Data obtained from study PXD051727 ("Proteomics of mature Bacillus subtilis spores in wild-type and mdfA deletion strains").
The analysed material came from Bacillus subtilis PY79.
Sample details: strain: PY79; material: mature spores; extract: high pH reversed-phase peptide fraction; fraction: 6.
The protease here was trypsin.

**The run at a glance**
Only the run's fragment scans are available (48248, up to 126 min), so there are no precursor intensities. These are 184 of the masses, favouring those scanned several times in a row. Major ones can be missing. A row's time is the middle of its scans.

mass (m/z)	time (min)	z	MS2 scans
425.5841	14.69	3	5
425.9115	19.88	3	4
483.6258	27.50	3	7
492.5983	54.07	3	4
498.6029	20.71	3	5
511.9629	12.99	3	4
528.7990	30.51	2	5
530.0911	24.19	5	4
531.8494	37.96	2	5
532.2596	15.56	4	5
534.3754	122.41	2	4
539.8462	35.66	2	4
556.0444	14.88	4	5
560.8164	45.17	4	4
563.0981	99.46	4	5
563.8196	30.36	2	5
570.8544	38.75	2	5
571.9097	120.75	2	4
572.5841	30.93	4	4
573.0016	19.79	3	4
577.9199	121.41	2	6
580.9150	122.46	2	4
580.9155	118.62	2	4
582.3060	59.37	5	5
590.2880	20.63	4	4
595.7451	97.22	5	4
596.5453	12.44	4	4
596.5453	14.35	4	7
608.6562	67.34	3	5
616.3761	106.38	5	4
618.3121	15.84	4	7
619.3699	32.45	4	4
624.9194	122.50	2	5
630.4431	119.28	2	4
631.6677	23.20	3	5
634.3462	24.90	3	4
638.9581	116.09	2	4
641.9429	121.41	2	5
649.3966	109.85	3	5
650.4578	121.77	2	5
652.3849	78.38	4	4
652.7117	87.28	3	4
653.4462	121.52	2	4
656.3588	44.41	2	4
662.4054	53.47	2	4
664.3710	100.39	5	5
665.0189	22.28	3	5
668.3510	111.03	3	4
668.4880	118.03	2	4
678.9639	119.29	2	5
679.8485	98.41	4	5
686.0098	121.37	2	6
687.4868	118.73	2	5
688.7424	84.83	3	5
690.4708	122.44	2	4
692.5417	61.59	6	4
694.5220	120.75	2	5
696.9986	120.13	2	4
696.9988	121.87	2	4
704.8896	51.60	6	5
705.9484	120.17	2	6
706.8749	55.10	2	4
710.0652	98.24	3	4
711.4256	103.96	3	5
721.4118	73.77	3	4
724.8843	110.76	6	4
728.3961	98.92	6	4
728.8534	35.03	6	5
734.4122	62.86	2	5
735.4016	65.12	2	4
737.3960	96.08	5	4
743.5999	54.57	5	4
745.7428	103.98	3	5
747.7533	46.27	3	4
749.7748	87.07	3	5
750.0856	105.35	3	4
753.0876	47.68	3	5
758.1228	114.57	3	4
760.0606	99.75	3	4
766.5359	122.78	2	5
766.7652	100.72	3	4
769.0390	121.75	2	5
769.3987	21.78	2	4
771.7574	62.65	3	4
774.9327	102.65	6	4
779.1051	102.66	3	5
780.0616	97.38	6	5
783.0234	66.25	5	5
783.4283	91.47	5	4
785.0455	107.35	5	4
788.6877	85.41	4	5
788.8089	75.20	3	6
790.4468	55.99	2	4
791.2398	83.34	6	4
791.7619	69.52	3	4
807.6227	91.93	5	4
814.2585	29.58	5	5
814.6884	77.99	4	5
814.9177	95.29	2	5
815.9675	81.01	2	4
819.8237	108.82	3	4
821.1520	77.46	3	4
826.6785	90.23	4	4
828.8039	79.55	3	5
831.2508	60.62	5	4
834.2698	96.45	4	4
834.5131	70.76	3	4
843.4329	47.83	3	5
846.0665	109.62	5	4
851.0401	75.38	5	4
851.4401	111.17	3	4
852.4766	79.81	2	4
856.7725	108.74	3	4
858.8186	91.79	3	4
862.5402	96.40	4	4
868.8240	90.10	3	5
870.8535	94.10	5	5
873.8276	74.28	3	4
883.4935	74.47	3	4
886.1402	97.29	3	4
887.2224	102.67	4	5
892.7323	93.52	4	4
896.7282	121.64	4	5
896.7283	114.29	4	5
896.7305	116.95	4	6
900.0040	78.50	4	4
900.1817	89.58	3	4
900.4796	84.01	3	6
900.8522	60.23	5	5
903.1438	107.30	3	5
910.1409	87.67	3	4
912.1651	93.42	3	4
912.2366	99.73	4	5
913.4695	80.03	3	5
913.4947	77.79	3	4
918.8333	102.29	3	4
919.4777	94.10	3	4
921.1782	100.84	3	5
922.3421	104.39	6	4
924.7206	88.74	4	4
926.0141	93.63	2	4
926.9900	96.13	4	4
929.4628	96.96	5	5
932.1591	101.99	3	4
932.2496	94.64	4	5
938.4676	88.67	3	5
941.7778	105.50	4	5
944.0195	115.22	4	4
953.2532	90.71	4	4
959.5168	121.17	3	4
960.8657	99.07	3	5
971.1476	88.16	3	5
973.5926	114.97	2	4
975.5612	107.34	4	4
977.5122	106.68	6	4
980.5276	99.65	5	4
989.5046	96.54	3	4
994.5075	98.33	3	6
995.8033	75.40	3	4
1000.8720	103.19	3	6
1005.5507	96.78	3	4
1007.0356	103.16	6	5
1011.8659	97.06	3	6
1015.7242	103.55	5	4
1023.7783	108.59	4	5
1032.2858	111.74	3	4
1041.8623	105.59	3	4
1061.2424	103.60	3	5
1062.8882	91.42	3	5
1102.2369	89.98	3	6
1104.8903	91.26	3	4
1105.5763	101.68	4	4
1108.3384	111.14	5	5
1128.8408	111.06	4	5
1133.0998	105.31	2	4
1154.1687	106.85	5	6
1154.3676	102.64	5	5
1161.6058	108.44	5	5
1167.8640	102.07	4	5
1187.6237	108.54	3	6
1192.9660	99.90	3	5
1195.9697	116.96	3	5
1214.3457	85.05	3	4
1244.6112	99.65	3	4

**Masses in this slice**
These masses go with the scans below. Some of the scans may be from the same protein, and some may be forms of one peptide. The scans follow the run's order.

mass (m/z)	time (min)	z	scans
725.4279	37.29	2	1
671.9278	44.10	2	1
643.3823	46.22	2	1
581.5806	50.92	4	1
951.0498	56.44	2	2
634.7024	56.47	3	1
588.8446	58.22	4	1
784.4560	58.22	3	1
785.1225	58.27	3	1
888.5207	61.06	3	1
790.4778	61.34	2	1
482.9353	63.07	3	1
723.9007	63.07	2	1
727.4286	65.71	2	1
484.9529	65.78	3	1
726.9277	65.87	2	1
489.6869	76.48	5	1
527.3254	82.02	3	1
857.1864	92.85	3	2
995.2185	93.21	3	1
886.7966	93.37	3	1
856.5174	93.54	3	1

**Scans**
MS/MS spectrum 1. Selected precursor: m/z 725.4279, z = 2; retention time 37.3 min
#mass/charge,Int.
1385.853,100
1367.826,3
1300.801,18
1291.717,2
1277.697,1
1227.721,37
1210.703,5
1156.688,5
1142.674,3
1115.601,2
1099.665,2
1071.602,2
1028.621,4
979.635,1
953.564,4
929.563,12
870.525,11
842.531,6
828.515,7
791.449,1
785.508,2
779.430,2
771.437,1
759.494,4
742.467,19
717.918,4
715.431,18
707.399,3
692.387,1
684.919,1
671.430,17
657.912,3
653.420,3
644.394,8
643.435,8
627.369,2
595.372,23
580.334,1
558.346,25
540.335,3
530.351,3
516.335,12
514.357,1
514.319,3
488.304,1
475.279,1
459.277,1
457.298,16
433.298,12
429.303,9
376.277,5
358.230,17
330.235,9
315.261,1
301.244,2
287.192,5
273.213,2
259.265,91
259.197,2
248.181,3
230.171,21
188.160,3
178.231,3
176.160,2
Call: (tmt)-GAVTIAQM(ox)GK(tmt)
Match probability: 0.99
Assigned peaks:
y1 +K(tmt): 376.277
y2 +G: 433.298
y3 +M(ox): 580.334
y5 +AQ: 779.430
b1 +(tmt)-G: 287.192
b2 +A: 358.230
b3 +V: 457.298
b4 +T: 558.346
b5 +I: 671.430
b6 +A: 742.467
b7 +Q: 870.525
y3-CH4SO: 516.335
y4-CH4SO: 644.394
y5-CH4SO: 715.431
y6-CH4SO: 828.515
y7-CH4SO: 929.563
y9-CH4SO: 1099.665
b4-H2O: 540.335
b5-H2O: 653.420
b8-CH4SO: 953.564
a1: 259.197
a2: 330.235
a3: 429.303
a4: 530.351
a5: 643.435
a7: 842.531
whole tag: 230.171

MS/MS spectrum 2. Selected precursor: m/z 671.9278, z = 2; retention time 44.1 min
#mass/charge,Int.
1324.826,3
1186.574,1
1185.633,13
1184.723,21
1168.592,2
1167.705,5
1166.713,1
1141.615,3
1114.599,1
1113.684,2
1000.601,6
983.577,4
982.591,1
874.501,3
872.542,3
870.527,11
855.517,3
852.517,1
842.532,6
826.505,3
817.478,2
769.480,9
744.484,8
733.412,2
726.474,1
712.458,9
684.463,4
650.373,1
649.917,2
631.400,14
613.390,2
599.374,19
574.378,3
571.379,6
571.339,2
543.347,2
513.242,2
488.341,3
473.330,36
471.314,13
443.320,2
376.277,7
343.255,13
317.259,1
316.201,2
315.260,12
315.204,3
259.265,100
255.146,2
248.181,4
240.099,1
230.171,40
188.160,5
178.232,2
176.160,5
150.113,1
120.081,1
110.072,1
Call: (tmt)-IQQIGTPK(tmt)
Match probability: 0.99
Assigned peaks:
y1 +K(tmt): 376.277
y2 +P: 473.330
y3 +T: 574.378
y4 +G: 631.400
y4++: 316.201
y5 +I: 744.484
y6 +Q: 872.542
y7 +Q: 1000.601
b1 +(tmt)-I: 343.255
b2 +Q: 471.314
b3 +Q: 599.374
b4 +I: 712.458
b5 +G: 769.480
b6 +T: 870.527
y4-H2O: 613.390
y5-H2O: 726.474
y6-NH3: 855.517
y7-H2O: 982.591
y7-NH3: 983.577
b6-H2O: 852.517
a1: 315.260
a2: 443.320
a3: 571.379
a4: 684.463
a6: 842.532
whole tag: 230.171

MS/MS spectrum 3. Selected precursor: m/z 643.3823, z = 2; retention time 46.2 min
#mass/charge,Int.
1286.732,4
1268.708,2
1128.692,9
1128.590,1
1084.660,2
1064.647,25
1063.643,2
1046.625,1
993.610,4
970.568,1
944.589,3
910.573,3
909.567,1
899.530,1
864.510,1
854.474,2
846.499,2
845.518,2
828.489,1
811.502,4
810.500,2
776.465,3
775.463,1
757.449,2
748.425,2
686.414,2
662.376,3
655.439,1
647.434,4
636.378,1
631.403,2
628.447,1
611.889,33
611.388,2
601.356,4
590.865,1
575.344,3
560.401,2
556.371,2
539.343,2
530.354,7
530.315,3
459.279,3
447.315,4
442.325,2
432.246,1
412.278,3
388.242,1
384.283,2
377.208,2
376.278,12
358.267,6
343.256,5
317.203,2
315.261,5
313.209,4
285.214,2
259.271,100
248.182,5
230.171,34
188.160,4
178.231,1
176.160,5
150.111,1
Call: (tmt)-M(ox)VYSLAK(tmt)
Match probability: 0.90
Assigned peaks:
y1 +K(tmt): 376.278
y2 +A: 447.315
y3 +L: 560.401
y4 +S: 647.434
y5 +Y: 810.500
y6 +V: 909.567
b1 +(tmt)-M(ox): 377.208
y1-H2O: 358.267
b2-CH4SO: 412.278
b3-CH4SO: 575.344
b4-CH4SO: 662.376
b5-CH4SO: 775.463
b6-CH4SO: 846.499
prec-CH4SO++: 611.388
whole tag: 230.171
Probably co-isolated: (tmt)-SAAAAFYK(tmt)/2 at m/z 643.88, with b2 388.242, b3 459.279, b4 530.315, y2 539.343, b5 601.356, y3 686.414, b6 748.425, y4 757.449, y5 828.489, y6 899.530, y7 970.568

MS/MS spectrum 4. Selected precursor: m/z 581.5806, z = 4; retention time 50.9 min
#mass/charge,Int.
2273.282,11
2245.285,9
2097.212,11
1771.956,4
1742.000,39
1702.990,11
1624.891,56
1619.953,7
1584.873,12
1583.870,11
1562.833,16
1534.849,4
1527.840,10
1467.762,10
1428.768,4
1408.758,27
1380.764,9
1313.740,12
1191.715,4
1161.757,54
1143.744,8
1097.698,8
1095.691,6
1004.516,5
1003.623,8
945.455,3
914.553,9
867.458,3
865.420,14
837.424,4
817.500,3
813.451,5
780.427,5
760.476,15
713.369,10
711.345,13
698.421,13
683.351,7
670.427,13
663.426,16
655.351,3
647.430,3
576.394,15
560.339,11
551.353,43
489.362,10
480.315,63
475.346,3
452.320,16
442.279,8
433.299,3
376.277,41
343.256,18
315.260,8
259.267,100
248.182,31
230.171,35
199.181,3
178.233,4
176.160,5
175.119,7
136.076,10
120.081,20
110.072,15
Call: (tmt)-IHAFPVDRENPGPSSIK(tmt) picked at isotope +1
Match probability: 0.99
Assigned peaks:
y1 +K(tmt): 376.277
y2 +I: 489.362
y3 +S: 576.394
y4 +S: 663.426
y5 +P: 760.476
y6 +G: 817.500
y7 +P: 914.553
y10 +REN: 1313.740
y11 +D: 1428.768
y12 +V: 1527.840
y13 +P: 1624.891
y14 +F: 1771.956
b1 +(tmt)-I: 343.256
b2 +H: 480.315
b3 +A: 551.353
b4 +F: 698.421
b10: 1408.758
b12 +PG: 1562.833
a1: 315.260
a2: 452.320
a4: 670.427
a10: 1380.764
internal-PVDREN: 711.345
imm H: 110.072
imm F: 120.081
whole tag: 230.171

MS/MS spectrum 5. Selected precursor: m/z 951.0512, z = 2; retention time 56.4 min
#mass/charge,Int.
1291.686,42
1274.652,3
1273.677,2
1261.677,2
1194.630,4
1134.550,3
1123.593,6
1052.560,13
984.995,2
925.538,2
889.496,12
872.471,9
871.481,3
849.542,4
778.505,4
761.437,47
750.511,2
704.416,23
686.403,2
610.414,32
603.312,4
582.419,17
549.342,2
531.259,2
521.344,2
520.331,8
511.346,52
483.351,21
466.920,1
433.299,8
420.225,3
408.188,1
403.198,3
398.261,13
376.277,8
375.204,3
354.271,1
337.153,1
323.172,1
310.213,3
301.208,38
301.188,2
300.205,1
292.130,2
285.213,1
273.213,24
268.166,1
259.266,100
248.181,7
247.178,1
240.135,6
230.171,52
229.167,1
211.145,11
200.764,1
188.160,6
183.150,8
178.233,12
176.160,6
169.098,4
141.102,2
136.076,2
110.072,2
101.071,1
Call: (tmt)-APLVPAAYQGPSSGK(tmt)
Match probability: 0.99
Assigned peaks:
y1 +K(tmt): 376.277
y2 +G: 433.299
y3 +S: 520.331
y5 +PS: 704.416
y6 +G: 761.437
y7 +Q: 889.496
y8 +Y: 1052.560
y9 +A: 1123.593
y10 +A: 1194.630
y11 +P: 1291.686
b1 +(tmt)-A: 301.208
b2 +P: 398.261
b3 +L: 511.346
b4 +V: 610.414
b6 +PA: 778.505
b7 +A: 849.542
y5-H2O: 686.403
y7-H2O: 871.481
y7-NH3: 872.471
y11-H2O: 1273.677
y11-NH3: 1274.652
a1: 273.213
a3: 483.351
a4: 582.419
a6: 750.511
internal-PA-CO: 141.102
internal-PA: 169.098
internal-PL-CO: 183.150
internal-PL: 211.145
internal-PAA: 240.135
internal-VPA: 268.166
internal-YQ: 292.130
internal-PLV: 310.213
internal-PAAY: 403.198
internal-PAAYQ: 531.259
internal-PLVPAA: 549.342
imm Q: 101.071
imm Y: 136.076
whole tag: 230.171

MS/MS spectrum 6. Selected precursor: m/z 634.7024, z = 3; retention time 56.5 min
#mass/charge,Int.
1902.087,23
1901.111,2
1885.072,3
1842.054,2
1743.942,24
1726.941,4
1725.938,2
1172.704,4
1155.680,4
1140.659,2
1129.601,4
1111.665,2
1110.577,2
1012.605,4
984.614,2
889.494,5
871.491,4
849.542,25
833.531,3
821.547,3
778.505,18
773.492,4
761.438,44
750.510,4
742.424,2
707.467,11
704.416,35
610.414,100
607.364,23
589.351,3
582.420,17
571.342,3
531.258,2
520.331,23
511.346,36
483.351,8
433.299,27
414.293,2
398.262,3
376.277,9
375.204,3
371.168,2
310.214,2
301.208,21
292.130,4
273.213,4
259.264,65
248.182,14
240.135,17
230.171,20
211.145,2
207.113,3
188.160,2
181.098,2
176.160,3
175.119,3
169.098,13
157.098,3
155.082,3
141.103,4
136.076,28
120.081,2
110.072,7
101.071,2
Call: (tmt)-APLVPAAYQGPSSGK(tmt) picked at isotope +1
Match probability: 0.99
Assigned peaks:
y1 +K(tmt): 376.277
y2 +G: 433.299
y3 +S: 520.331
y4 +S: 607.364
y5 +P: 704.416
y6 +G: 761.438
y7 +Q: 889.494
b1 +(tmt)-A: 301.208
b2 +P: 398.262
b3 +L: 511.346
b4 +V: 610.414
b5 +P: 707.467
b6 +A: 778.505
b7 +A: 849.542
b8 +Y: 1012.605
b9 +Q: 1140.659
y4-H2O: 589.351
y7-H2O: 871.491
a1: 273.213
a3: 483.351
a4: 582.420
a6: 750.510
a7: 821.547
a8: 984.614
internal-PA-CO: 141.103
internal-GP: 155.082
internal-PA: 169.098
internal-PL: 211.145
internal-PAA: 240.135
internal-YQ: 292.130
internal-PLV: 310.214
internal-PAAYQ: 531.258
imm Q: 101.071
imm Y: 136.076
whole tag: 230.171

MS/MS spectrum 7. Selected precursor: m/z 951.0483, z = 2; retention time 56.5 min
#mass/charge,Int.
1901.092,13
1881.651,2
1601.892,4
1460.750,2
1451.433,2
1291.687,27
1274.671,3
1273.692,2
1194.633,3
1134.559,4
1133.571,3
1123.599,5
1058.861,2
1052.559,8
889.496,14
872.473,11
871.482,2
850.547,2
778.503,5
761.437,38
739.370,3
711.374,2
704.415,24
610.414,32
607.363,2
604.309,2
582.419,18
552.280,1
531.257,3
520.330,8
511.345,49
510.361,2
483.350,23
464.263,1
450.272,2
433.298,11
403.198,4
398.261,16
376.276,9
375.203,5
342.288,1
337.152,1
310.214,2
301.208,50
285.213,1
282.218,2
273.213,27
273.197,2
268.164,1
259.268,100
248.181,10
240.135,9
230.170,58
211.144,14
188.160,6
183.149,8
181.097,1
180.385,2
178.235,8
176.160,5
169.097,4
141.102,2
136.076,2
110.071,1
Same precursor as scan 5 and at about the same time. The peaks in common include scan 5's y3, y5, y6, y7, y8, y9, y10 and y11.
Call: (tmt)-APLVPAAYQGPSSGK(tmt)
Match probability: 0.99
Assigned peaks:
y1 +K(tmt): 376.276
y2 +G: 433.298
y3 +S: 520.330
y4 +S: 607.363
y5 +P: 704.415
y6 +G: 761.437
y7 +Q: 889.496
y8 +Y: 1052.559
y9 +A: 1123.599
y10 +A: 1194.633
y11 +P: 1291.687
b1 +(tmt)-A: 301.208
b2 +P: 398.261
b3 +L: 511.345
b4 +V: 610.414
b6 +PA: 778.503
y7-H2O: 871.482
y7-NH3: 872.473
y11-NH3: 1274.671
a1: 273.213
a3: 483.350
a4: 582.419
prec: 1901.092
internal-PA-CO: 141.102
internal-PA: 169.097
internal-PL-CO: 183.149
internal-PL: 211.144
internal-PAA: 240.135
internal-VPA: 268.164
internal-PLV: 310.214
internal-PAAY: 403.198
internal-PAAYQ: 531.257
imm Y: 136.076
whole tag: 230.170

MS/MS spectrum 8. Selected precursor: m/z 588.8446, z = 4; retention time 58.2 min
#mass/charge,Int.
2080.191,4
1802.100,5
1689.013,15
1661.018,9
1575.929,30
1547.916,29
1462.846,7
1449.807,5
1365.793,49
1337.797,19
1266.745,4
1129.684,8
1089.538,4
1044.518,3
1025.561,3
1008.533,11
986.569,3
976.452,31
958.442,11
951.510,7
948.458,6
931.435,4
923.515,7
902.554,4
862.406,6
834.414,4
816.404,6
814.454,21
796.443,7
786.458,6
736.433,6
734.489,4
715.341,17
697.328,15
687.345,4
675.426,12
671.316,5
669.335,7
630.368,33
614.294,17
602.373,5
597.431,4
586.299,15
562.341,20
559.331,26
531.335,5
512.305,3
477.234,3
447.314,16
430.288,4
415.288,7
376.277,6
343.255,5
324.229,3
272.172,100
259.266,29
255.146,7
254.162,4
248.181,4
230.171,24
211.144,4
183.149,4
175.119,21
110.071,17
Call: (tmt)-LSEAPSHGK(tmt)PIILYDPR picked at isotope +1
Match probability: 0.99
Assigned peaks:
y1 +R: 175.119
y2 +P: 272.172
y8: 986.569
b1 +(tmt)-L: 343.255
b2 +S: 430.288
b3 +E: 559.331
b4 +A: 630.368
b6 +PS: 814.454
b7 +H: 951.510
b8 +G: 1008.533
b9 +K(tmt): 1365.793
b10 +P: 1462.846
b11 +I: 1575.929
b12 +I: 1689.013
b13 +L: 1802.100
b15 +YD: 2080.191
y2-H2O: 254.162
y2-NH3: 255.146
b6-H2O: 796.443
a3: 531.335
a4: 602.373
a6: 786.458
a7: 923.515
a9: 1337.797
a12: 1661.018
internal-PI-CO: 183.149
internal-PI: 211.144
internal-PII: 324.229
internal-GK(tmt): 415.288
internal-PSHGK(tmt): 736.433
imm H: 110.071
whole tag: 230.171

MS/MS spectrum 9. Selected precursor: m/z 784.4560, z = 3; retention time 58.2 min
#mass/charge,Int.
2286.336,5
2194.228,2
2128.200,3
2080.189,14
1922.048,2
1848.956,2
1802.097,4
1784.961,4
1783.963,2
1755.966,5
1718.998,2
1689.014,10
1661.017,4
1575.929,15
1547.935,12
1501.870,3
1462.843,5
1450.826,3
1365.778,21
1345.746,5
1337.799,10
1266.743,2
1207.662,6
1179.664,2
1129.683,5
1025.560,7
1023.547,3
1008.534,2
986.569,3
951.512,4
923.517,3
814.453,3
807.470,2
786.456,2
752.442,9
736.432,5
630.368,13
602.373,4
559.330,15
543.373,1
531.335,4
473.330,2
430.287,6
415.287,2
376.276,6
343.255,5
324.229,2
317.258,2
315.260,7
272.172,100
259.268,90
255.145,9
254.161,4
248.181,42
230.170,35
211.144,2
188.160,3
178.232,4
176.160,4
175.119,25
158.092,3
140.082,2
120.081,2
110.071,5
Call: (tmt)-LSEAPSHGK(tmt)PIILYDPR
Match probability: 0.99
Assigned peaks:
y1 +R: 175.119
y2 +P: 272.172
y8: 986.569
b1 +(tmt)-L: 343.255
b2 +S: 430.287
b3 +E: 559.330
b4 +A: 630.368
b6 +PS: 814.453
b7 +H: 951.512
b8 +G: 1008.534
b10 +K(tmt)P: 1462.843
b11 +I: 1575.929
b12 +I: 1689.014
b13 +L: 1802.097
b15 +YD: 2080.189
y1-NH3: 158.092
y2-H2O: 254.161
y2-NH3: 255.145
a1: 315.260
a3: 531.335
a4: 602.373
a6: 786.456
a7: 923.517
a11: 1547.935
a12: 1661.017
internal-PI: 211.144
internal-PII: 324.229
internal-GK(tmt): 415.287
internal-PSHGK(tmt): 736.432
imm H: 110.071
whole tag: 230.170

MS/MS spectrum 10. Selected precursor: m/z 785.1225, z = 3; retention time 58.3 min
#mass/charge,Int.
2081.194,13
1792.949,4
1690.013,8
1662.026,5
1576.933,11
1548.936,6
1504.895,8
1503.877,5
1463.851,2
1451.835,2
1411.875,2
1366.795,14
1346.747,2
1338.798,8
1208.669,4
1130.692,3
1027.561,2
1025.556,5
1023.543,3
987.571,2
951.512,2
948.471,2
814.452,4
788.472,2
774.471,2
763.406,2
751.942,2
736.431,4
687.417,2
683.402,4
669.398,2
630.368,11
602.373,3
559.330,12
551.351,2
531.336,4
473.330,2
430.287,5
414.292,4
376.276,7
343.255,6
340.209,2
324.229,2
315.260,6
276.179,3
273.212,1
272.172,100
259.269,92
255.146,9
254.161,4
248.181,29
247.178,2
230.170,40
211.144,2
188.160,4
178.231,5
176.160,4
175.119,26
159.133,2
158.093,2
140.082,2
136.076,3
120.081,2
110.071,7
Call: (tmt)-LSEAPSHGK(tmt)PIILYDPR picked at isotope +2
Match probability: 0.99
Assigned peaks:
y1 +R: 175.119
y2 +P: 272.172
b1 +(tmt)-L: 343.255
b2 +S: 430.287
b3 +E: 559.330
b4 +A: 630.368
b6 +PS: 814.452
b7 +H: 951.512
b9++ +GK(tmt): 683.402
b11++ +PI: 788.472
y1-NH3: 158.093
y2-H2O: 254.161
y2-NH3: 255.146
a1: 315.260
a3: 531.336
a4: 602.373
internal-PII: 324.229
internal-PSHGK(tmt): 736.431
imm H: 110.071
imm Y: 136.076
whole tag: 230.170

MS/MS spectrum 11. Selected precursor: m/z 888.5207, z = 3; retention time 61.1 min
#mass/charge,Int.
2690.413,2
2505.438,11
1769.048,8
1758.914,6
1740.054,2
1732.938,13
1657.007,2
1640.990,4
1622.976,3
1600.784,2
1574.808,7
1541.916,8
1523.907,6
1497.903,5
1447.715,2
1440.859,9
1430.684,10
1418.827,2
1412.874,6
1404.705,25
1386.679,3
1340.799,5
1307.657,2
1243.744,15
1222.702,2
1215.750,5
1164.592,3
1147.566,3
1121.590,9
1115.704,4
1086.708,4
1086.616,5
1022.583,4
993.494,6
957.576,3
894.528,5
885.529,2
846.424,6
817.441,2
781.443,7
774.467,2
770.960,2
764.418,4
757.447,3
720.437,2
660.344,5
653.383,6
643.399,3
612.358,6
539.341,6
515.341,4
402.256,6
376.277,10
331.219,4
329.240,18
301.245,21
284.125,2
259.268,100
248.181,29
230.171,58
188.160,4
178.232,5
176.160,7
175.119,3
Call: (tmt)-TALQNK(tmt)EPVTVQIQNYK(tmt) picked at isotope +2
Match probability: 0.99
Assigned peaks:
y1 +K(tmt): 376.277
y2 +Y: 539.341
y3 +N: 653.383
y4 +Q: 781.443
y5 +I: 894.528
y6 +Q: 1022.583
y8 +TV: 1222.702
y10 +PV: 1418.827
b1 +(tmt)-T: 331.219
b2 +A: 402.256
b3 +L: 515.341
b4 +Q: 643.399
b5 +N: 757.447
b7 +K(tmt)E: 1243.744
b8 +P: 1340.799
b9++ +V: 720.437
b10++ +T: 770.960
y4-NH3: 764.418
a7: 1215.750
whole tag: 230.171

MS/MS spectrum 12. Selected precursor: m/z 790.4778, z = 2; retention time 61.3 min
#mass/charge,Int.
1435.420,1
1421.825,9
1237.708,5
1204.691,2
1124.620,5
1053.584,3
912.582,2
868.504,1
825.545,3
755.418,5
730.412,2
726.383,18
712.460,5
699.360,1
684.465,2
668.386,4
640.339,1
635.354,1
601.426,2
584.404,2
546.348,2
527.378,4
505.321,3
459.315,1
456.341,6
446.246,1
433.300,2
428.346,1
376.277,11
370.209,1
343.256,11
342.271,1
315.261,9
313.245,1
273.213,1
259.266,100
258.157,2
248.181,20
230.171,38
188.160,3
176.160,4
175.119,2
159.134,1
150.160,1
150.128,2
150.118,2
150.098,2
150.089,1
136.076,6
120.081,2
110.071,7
Call: (tmt)-IIAGQLSYEK(tmt)
Match probability: 0.99
Assigned peaks:
y1 +K(tmt): 376.277
y2 +E: 505.321
y3 +Y: 668.386
y4 +S: 755.418
y5 +L: 868.504
y7 +GQ: 1053.584
y8 +A: 1124.620
y9 +I: 1237.708
b1 +(tmt)-I: 343.256
b2 +I: 456.341
b3 +A: 527.378
b4 +G: 584.404
b5 +Q: 712.460
b6 +L: 825.545
b7 +S: 912.582
b9 +YE: 1204.691
a1: 315.261
a2: 428.346
a5: 684.465
internal-IAGQ: 370.209
imm Y: 136.076
whole tag: 230.171

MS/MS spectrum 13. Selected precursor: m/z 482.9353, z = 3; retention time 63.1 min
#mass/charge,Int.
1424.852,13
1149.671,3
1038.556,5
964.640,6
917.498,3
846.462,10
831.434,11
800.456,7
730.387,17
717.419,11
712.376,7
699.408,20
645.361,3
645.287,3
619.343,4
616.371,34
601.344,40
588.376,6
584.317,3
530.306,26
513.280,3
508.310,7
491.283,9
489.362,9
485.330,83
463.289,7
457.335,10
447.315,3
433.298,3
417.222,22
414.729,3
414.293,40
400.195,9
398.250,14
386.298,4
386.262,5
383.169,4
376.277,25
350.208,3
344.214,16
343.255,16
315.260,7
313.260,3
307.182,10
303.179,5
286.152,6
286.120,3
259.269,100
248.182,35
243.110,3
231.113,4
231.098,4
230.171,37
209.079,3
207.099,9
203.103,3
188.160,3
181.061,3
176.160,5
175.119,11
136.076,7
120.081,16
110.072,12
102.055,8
Call: (tmt)-LAAMTEALNQR
Match probability: 0.99
Assigned peaks:
y1 +R: 175.119
y2 +Q: 303.179
y3 +N: 417.222
y4 +L: 530.306
y5 +A: 601.344
y6 +E: 730.387
y7 +T: 831.434
b1 +(tmt)-L: 343.255
b2 +A: 414.293
b3 +A: 485.330
b4 +M: 616.371
b5 +T: 717.419
b6 +E: 846.462
b7 +A: 917.498
y2-NH3: 286.152
y3-NH3: 400.195
y4-NH3: 513.280
y5-NH3: 584.317
y6-H2O: 712.376
b5-H2O: 699.408
a1: 315.260
a2: 386.298
a3: 457.335
a4: 588.376
internal-TE-CO: 203.103
internal-TE: 231.098
internal-NQ: 243.110
imm E: 102.055
whole tag: 230.171

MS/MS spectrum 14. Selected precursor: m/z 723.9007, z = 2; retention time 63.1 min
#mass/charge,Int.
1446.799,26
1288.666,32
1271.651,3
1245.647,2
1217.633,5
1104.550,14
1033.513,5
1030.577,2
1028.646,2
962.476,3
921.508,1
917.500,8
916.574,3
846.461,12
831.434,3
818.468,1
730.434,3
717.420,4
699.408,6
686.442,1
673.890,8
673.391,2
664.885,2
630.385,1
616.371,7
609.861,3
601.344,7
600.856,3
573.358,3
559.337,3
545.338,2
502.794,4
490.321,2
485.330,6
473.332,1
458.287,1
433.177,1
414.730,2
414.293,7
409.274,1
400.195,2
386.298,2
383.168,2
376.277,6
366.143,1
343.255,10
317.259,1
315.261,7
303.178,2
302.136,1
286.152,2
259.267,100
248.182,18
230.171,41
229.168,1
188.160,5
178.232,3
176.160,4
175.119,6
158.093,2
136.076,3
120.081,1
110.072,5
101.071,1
The same neutral mass as scan 13, at another charge and at about the same time. Shared peaks include that scan's b4, b5, b6, b7, y1, y2, y5 and y7.
Call: (tmt)-LAAMTEALNQR
Match probability: 0.99
Assigned peaks:
y1 +R: 175.119
y2 +Q: 303.178
y5 +ALN: 601.344
y7 +TE: 831.434
y8 +M: 962.476
y9 +A: 1033.513
y10 +A: 1104.550
b1 +(tmt)-L: 343.255
b2 +A: 414.293
b3 +A: 485.330
b4 +M: 616.371
b5 +T: 717.420
b6 +E: 846.461
b7 +A: 917.500
b8 +L: 1030.577
y1-NH3: 158.093
y2-NH3: 286.152
y3-NH3: 400.195
b5-H2O: 699.408
a1: 315.261
a2: 386.298
a6: 818.468
prec: 1446.799
internal-TEA: 302.136
internal-AMTE: 433.177
imm Q: 101.071
whole tag: 230.171

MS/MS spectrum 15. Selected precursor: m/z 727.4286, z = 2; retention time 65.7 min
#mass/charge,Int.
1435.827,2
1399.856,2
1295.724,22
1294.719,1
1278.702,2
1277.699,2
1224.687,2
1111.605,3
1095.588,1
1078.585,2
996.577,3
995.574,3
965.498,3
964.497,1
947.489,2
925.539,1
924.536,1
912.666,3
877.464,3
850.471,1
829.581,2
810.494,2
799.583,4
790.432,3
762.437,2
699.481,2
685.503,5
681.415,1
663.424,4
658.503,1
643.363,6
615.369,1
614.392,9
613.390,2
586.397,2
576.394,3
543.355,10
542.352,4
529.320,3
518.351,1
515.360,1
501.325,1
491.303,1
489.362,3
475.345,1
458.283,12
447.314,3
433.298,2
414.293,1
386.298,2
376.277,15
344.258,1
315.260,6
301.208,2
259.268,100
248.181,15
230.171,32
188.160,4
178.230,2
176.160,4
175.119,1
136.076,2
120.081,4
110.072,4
Call: (tmt)-LDANFSSLK(tmt) picked at isotope +1
Match probability: 0.99
Assigned peaks:
y1 +K(tmt): 376.277
y2 +L: 489.362
y3 +S: 576.394
y4 +S: 663.424
y5 +F: 810.494
y6 +N: 924.536
y7 +A: 995.574
b2 +(tmt)-LD: 458.283
b3 +A: 529.320
b4 +N: 643.363
b5 +F: 790.432
b6 +S: 877.464
b7 +S: 964.497
a1: 315.260
a3: 501.325
a4: 615.369
a5: 762.437
imm F: 120.081
whole tag: 230.171
y6 isotope: 925.539
b7 isotope: 965.498
y7 isotope: 996.577

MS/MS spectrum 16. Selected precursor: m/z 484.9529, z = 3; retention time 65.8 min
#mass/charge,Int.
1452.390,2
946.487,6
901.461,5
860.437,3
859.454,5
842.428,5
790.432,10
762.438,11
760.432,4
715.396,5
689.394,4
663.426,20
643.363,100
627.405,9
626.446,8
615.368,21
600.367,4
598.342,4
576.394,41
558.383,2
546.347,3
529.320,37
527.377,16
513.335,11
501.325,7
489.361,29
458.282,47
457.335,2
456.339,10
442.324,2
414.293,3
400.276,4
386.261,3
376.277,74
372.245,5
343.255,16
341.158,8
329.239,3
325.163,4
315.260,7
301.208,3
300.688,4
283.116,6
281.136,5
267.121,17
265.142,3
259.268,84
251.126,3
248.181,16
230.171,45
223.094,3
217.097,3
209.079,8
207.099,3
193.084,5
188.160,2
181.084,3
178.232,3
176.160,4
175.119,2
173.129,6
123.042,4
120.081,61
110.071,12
Call: (tmt)-LDANFSSLK(tmt)
Match probability: 0.99
Assigned peaks:
y1 +K(tmt): 376.277
y2 +L: 489.361
y3 +S: 576.394
y4 +S: 663.426
b1 +(tmt)-L: 343.255
b2 +D: 458.282
b3 +A: 529.320
b4 +N: 643.363
b5 +F: 790.432
y3-H2O: 558.383
b6-H2O: 859.454
b6-NH3: 860.437
b7-H2O: 946.487
a1: 315.260
a3: 501.325
a4: 615.368
a5: 762.438
imm F: 120.081
whole tag: 230.171

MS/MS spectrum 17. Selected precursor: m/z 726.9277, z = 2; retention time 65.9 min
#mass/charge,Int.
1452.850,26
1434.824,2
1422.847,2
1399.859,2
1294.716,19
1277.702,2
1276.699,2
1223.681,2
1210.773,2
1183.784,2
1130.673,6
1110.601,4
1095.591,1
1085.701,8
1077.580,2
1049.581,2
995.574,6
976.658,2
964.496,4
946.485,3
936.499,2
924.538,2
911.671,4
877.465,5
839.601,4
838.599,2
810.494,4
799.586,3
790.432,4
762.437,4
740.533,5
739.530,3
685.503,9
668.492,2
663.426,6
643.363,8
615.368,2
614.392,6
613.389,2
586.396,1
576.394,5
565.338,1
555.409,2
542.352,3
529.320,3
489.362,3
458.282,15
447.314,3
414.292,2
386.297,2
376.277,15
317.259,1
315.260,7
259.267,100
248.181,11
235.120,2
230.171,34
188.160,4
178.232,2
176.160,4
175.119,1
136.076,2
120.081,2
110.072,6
The same neutral mass as scan 16, at another charge and at about the same time. Shared peaks include that scan's b2, b3, b4, b5, y1, y2, y3 and y4.
Call: (tmt)-LDANFSSLK(tmt)
Match probability: 0.99
Assigned peaks:
y1 +K(tmt): 376.277
y2 +L: 489.362
y3 +S: 576.394
y4 +S: 663.426
y5 +F: 810.494
y6 +N: 924.538
y7 +A: 995.574
y8 +D: 1110.601
b2 +(tmt)-LD: 458.282
b3 +A: 529.320
b4 +N: 643.363
b5 +F: 790.432
b6 +S: 877.465
b7 +S: 964.496
b8 +L: 1077.580
b7-H2O: 946.485
a1: 315.260
a4: 615.368
a5: 762.437
a7: 936.499
a8: 1049.581
prec: 1452.850
imm F: 120.081
whole tag: 230.171

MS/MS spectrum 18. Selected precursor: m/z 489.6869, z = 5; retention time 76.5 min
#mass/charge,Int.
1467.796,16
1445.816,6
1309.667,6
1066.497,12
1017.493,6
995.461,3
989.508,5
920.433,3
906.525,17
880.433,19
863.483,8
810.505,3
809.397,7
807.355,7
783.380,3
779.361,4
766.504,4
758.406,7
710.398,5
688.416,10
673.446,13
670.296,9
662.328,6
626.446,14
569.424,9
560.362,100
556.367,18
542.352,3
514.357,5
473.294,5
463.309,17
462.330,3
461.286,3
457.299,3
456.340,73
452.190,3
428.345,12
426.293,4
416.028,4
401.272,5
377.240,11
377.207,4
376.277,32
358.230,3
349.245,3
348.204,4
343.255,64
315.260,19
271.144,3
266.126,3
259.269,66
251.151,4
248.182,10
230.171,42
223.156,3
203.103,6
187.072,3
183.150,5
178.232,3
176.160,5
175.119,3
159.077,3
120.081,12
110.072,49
Call: (tmt)-LIIGEPLHQADFAHLPSK(tmt)
Match probability: 0.99
Assigned peaks:
y1 +K(tmt): 376.277
y2 +S: 463.309
y3 +P: 560.362
y4 +L: 673.446
y5 +H: 810.505
b1 +(tmt)-L: 343.255
b2 +I: 456.340
b3 +I: 569.424
b4 +G: 626.446
y2-H2O++: 223.156
y3-H2O: 542.352
a1: 315.260
a2: 428.345
internal-GE-CO: 159.077
internal-GE: 187.072
internal-LH: 251.151
internal-HQ: 266.126
internal-PLH: 348.204
internal-HQAD: 452.190
internal-PLHQAD: 662.328
imm H: 110.072
imm F: 120.081
whole tag: 230.171

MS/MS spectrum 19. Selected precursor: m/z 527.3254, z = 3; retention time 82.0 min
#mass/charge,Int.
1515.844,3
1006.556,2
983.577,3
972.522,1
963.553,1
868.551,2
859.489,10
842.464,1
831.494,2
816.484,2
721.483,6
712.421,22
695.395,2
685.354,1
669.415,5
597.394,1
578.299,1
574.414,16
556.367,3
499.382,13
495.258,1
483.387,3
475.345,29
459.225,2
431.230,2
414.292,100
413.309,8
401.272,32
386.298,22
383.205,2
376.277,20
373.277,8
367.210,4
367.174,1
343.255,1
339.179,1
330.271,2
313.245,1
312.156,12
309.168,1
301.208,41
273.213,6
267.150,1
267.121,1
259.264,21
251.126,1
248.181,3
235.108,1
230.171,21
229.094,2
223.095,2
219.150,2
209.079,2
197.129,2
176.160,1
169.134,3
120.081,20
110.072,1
Call: not identified

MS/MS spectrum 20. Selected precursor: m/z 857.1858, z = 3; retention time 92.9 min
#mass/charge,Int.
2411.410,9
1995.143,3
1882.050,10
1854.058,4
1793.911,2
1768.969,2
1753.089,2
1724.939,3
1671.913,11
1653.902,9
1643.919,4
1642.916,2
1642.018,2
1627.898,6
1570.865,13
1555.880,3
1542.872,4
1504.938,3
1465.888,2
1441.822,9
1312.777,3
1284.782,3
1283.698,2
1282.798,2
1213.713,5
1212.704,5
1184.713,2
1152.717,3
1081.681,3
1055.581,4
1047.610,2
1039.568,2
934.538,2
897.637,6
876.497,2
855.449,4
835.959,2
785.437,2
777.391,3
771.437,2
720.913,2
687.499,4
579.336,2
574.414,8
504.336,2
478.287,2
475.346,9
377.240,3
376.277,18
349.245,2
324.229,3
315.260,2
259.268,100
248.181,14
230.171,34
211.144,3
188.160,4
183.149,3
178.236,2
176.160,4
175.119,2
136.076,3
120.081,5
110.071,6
Call: (tmt)-FTTFEK(tmt)VEETPLIVVK(tmt) picked at isotope +2
Match probability: 0.99
Assigned peaks:
y1 +K(tmt): 376.277
y2 +V: 475.346
y3 +V: 574.414
y4 +I: 687.499
y6 +PL: 897.637
b1 +(tmt)-F: 377.240
b2 +T: 478.287
b3 +T: 579.336
b5 +FE: 855.449
b6 +K(tmt): 1212.704
b8++ +VE: 720.913
b9++ +E: 785.437
b10++ +T: 835.959
a1: 349.245
a6: 1184.713
internal-PLI: 324.229
imm F: 120.081
whole tag: 230.171
b6 isotope: 1213.713

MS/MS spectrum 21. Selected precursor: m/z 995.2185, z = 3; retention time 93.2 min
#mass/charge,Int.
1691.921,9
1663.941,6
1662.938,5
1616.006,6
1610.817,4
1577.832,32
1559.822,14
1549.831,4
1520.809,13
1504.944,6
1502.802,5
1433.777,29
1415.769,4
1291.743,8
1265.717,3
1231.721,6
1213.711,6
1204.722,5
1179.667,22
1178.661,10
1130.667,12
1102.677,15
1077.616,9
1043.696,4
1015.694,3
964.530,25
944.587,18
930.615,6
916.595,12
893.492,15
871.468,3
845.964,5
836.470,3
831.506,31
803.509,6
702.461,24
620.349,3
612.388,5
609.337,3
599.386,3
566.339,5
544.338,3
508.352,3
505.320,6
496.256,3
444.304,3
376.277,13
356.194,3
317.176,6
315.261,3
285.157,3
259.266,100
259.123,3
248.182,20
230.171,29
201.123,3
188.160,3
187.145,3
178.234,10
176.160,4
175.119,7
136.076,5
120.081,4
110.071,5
Call: (tmt)-IK(tmt)ETLPGWQLDSFNYLN(deam)EK(tmt)
Match probability: 0.65
Assigned peaks:
y1 +K(tmt): 376.277
y2 +E: 505.320
y3 +N(deam): 620.349
b4: 930.615
b5 +L: 1043.696
b7++ +PG: 599.386
a1: 315.261
a5: 1015.694
imm F: 120.081
imm Y: 136.076
whole tag: 230.171

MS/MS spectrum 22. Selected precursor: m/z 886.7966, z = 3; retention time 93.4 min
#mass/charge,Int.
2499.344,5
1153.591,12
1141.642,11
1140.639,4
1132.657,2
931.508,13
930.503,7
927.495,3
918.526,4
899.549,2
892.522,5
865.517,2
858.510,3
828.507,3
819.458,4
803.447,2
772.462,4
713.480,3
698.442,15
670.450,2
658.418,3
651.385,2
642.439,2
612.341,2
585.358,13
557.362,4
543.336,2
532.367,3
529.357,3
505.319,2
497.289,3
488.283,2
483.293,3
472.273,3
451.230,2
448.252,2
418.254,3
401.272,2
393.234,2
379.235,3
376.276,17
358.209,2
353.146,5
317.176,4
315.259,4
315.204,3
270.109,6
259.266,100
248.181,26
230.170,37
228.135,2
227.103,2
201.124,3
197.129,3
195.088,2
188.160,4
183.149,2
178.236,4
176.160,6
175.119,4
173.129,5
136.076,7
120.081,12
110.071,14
Call: (tmt)-GQGLLHGTFTYTPEFELLSYR
Match probability: 0.99
Assigned peaks:
y1 +R: 175.119
y5: 651.385
y7 +FE: 927.495
y9 +PE: 1153.591
b3 +(tmt)-GQG: 472.273
b4 +L: 585.358
b5 +L: 698.442
b6++ +H: 418.254
b7 +G: 892.522
b8++ +T: 497.289
b9 +F: 1140.639
b8-H2O++: 488.283
b10-H2O++: 612.341
a4: 557.362
a5: 670.450
imm H: 110.071
imm F: 120.081
imm Y: 136.076
whole tag: 230.170

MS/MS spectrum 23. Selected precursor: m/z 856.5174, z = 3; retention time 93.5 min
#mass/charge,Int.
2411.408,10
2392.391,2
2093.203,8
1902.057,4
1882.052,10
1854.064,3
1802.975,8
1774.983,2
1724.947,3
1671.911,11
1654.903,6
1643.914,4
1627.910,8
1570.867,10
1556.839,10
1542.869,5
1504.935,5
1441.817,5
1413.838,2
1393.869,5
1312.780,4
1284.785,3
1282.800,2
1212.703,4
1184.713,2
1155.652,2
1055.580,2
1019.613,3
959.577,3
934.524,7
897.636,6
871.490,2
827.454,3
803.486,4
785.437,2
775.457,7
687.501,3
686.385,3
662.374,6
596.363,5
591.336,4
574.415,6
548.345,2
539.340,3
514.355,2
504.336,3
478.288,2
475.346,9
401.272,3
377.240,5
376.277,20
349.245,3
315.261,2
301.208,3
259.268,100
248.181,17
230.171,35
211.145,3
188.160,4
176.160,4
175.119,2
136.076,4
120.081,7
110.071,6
Call: (tmt)-FTTFEK(tmt)VEETPLIVVK(tmt)
Match probability: 0.99
Assigned peaks:
y1 +K(tmt): 376.277
y2 +V: 475.346
y3 +V: 574.415
y4 +I: 687.501
y6 +PL: 897.636
b1 +(tmt)-F: 377.240
b2 +T: 478.288
b6: 1212.703
b9++ +VEE: 785.437
b14: 2093.203
a1: 349.245
a6: 1184.713
imm F: 120.081
whole tag: 230.171

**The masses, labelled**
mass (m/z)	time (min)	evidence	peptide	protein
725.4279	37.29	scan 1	(tmt)-GAVTIAQM(ox)GK(tmt)	plsC
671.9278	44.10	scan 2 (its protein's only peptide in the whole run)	(tmt)-IQQIGTPK(tmt)	msmX (rests on one peptide)
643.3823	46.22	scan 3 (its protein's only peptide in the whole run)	(tmt)-M(ox)VYSLAK(tmt)	ydgF (or a close relative) (rests on one peptide)
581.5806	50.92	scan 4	(tmt)-IHAFPVDRENPGPSSIK(tmt) picked at isotope +1	plsC
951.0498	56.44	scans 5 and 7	(tmt)-APLVPAAYQGPSSGK(tmt)	plsC
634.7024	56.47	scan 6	(tmt)-APLVPAAYQGPSSGK(tmt) picked at isotope +1	plsC
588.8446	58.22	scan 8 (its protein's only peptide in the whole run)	(tmt)-LSEAPSHGK(tmt)PIILYDPR picked at isotope +1	soj (rests on one peptide)
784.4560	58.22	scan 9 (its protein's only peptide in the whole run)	(tmt)-LSEAPSHGK(tmt)PIILYDPR	soj (rests on one peptide)
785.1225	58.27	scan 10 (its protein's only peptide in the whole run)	(tmt)-LSEAPSHGK(tmt)PIILYDPR picked at isotope +2	soj (rests on one peptide)
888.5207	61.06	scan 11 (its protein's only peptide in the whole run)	(tmt)-TALQNK(tmt)EPVTVQIQNYK(tmt) picked at isotope +2	pfyP (rests on one peptide)
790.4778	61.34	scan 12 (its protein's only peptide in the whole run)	(tmt)-IIAGQLSYEK(tmt)	ydiF (rests on one peptide)
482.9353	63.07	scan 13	(tmt)-LAAMTEALNQR	plsC
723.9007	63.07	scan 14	(tmt)-LAAMTEALNQR	plsC
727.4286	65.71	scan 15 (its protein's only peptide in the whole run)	(tmt)-LDANFSSLK(tmt) picked at isotope +1	pfyP (rests on one peptide)
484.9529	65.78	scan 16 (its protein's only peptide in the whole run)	(tmt)-LDANFSSLK(tmt)	pfyP (rests on one peptide)
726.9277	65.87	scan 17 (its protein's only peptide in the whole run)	(tmt)-LDANFSSLK(tmt)	pfyP (rests on one peptide)
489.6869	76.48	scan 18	(tmt)-LIIGEPLHQADFAHLPSK(tmt)	plsC
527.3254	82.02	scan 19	unknown	-
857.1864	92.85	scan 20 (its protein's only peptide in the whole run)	(tmt)-FTTFEK(tmt)VEETPLIVVK(tmt) picked at isotope +2	nrdR (rests on one peptide)
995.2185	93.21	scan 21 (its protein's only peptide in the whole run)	(tmt)-IK(tmt)ETLPGWQLDSFNYLN(deam)EK(tmt) (uncertain)	yqcI, if the peptide is right (rests on one peptide)
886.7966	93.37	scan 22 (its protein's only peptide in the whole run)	(tmt)-GQGLLHGTFTYTPEFELLSYR	yvcI (rests on one peptide)
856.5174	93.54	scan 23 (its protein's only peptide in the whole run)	(tmt)-FTTFEK(tmt)VEETPLIVVK(tmt)	nrdR (rests on one peptide)

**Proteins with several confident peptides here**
- Scans 1, 4, 5, 6, 7, 13, 14 and 18: 5 peptides of 1-acyl-sn-glycerol-3-phosphate acyltransferase (plsC, O07584). These scans cover residues 78-94, 124-148, 158-175 and 178-188 of its 199 residues.
- Scans 11, 15, 16 and 17: 2 peptides of Blue-light photoreceptor (pfyP, O34627). These scans cover residues 80-96 and 238-246 of its 261 residues.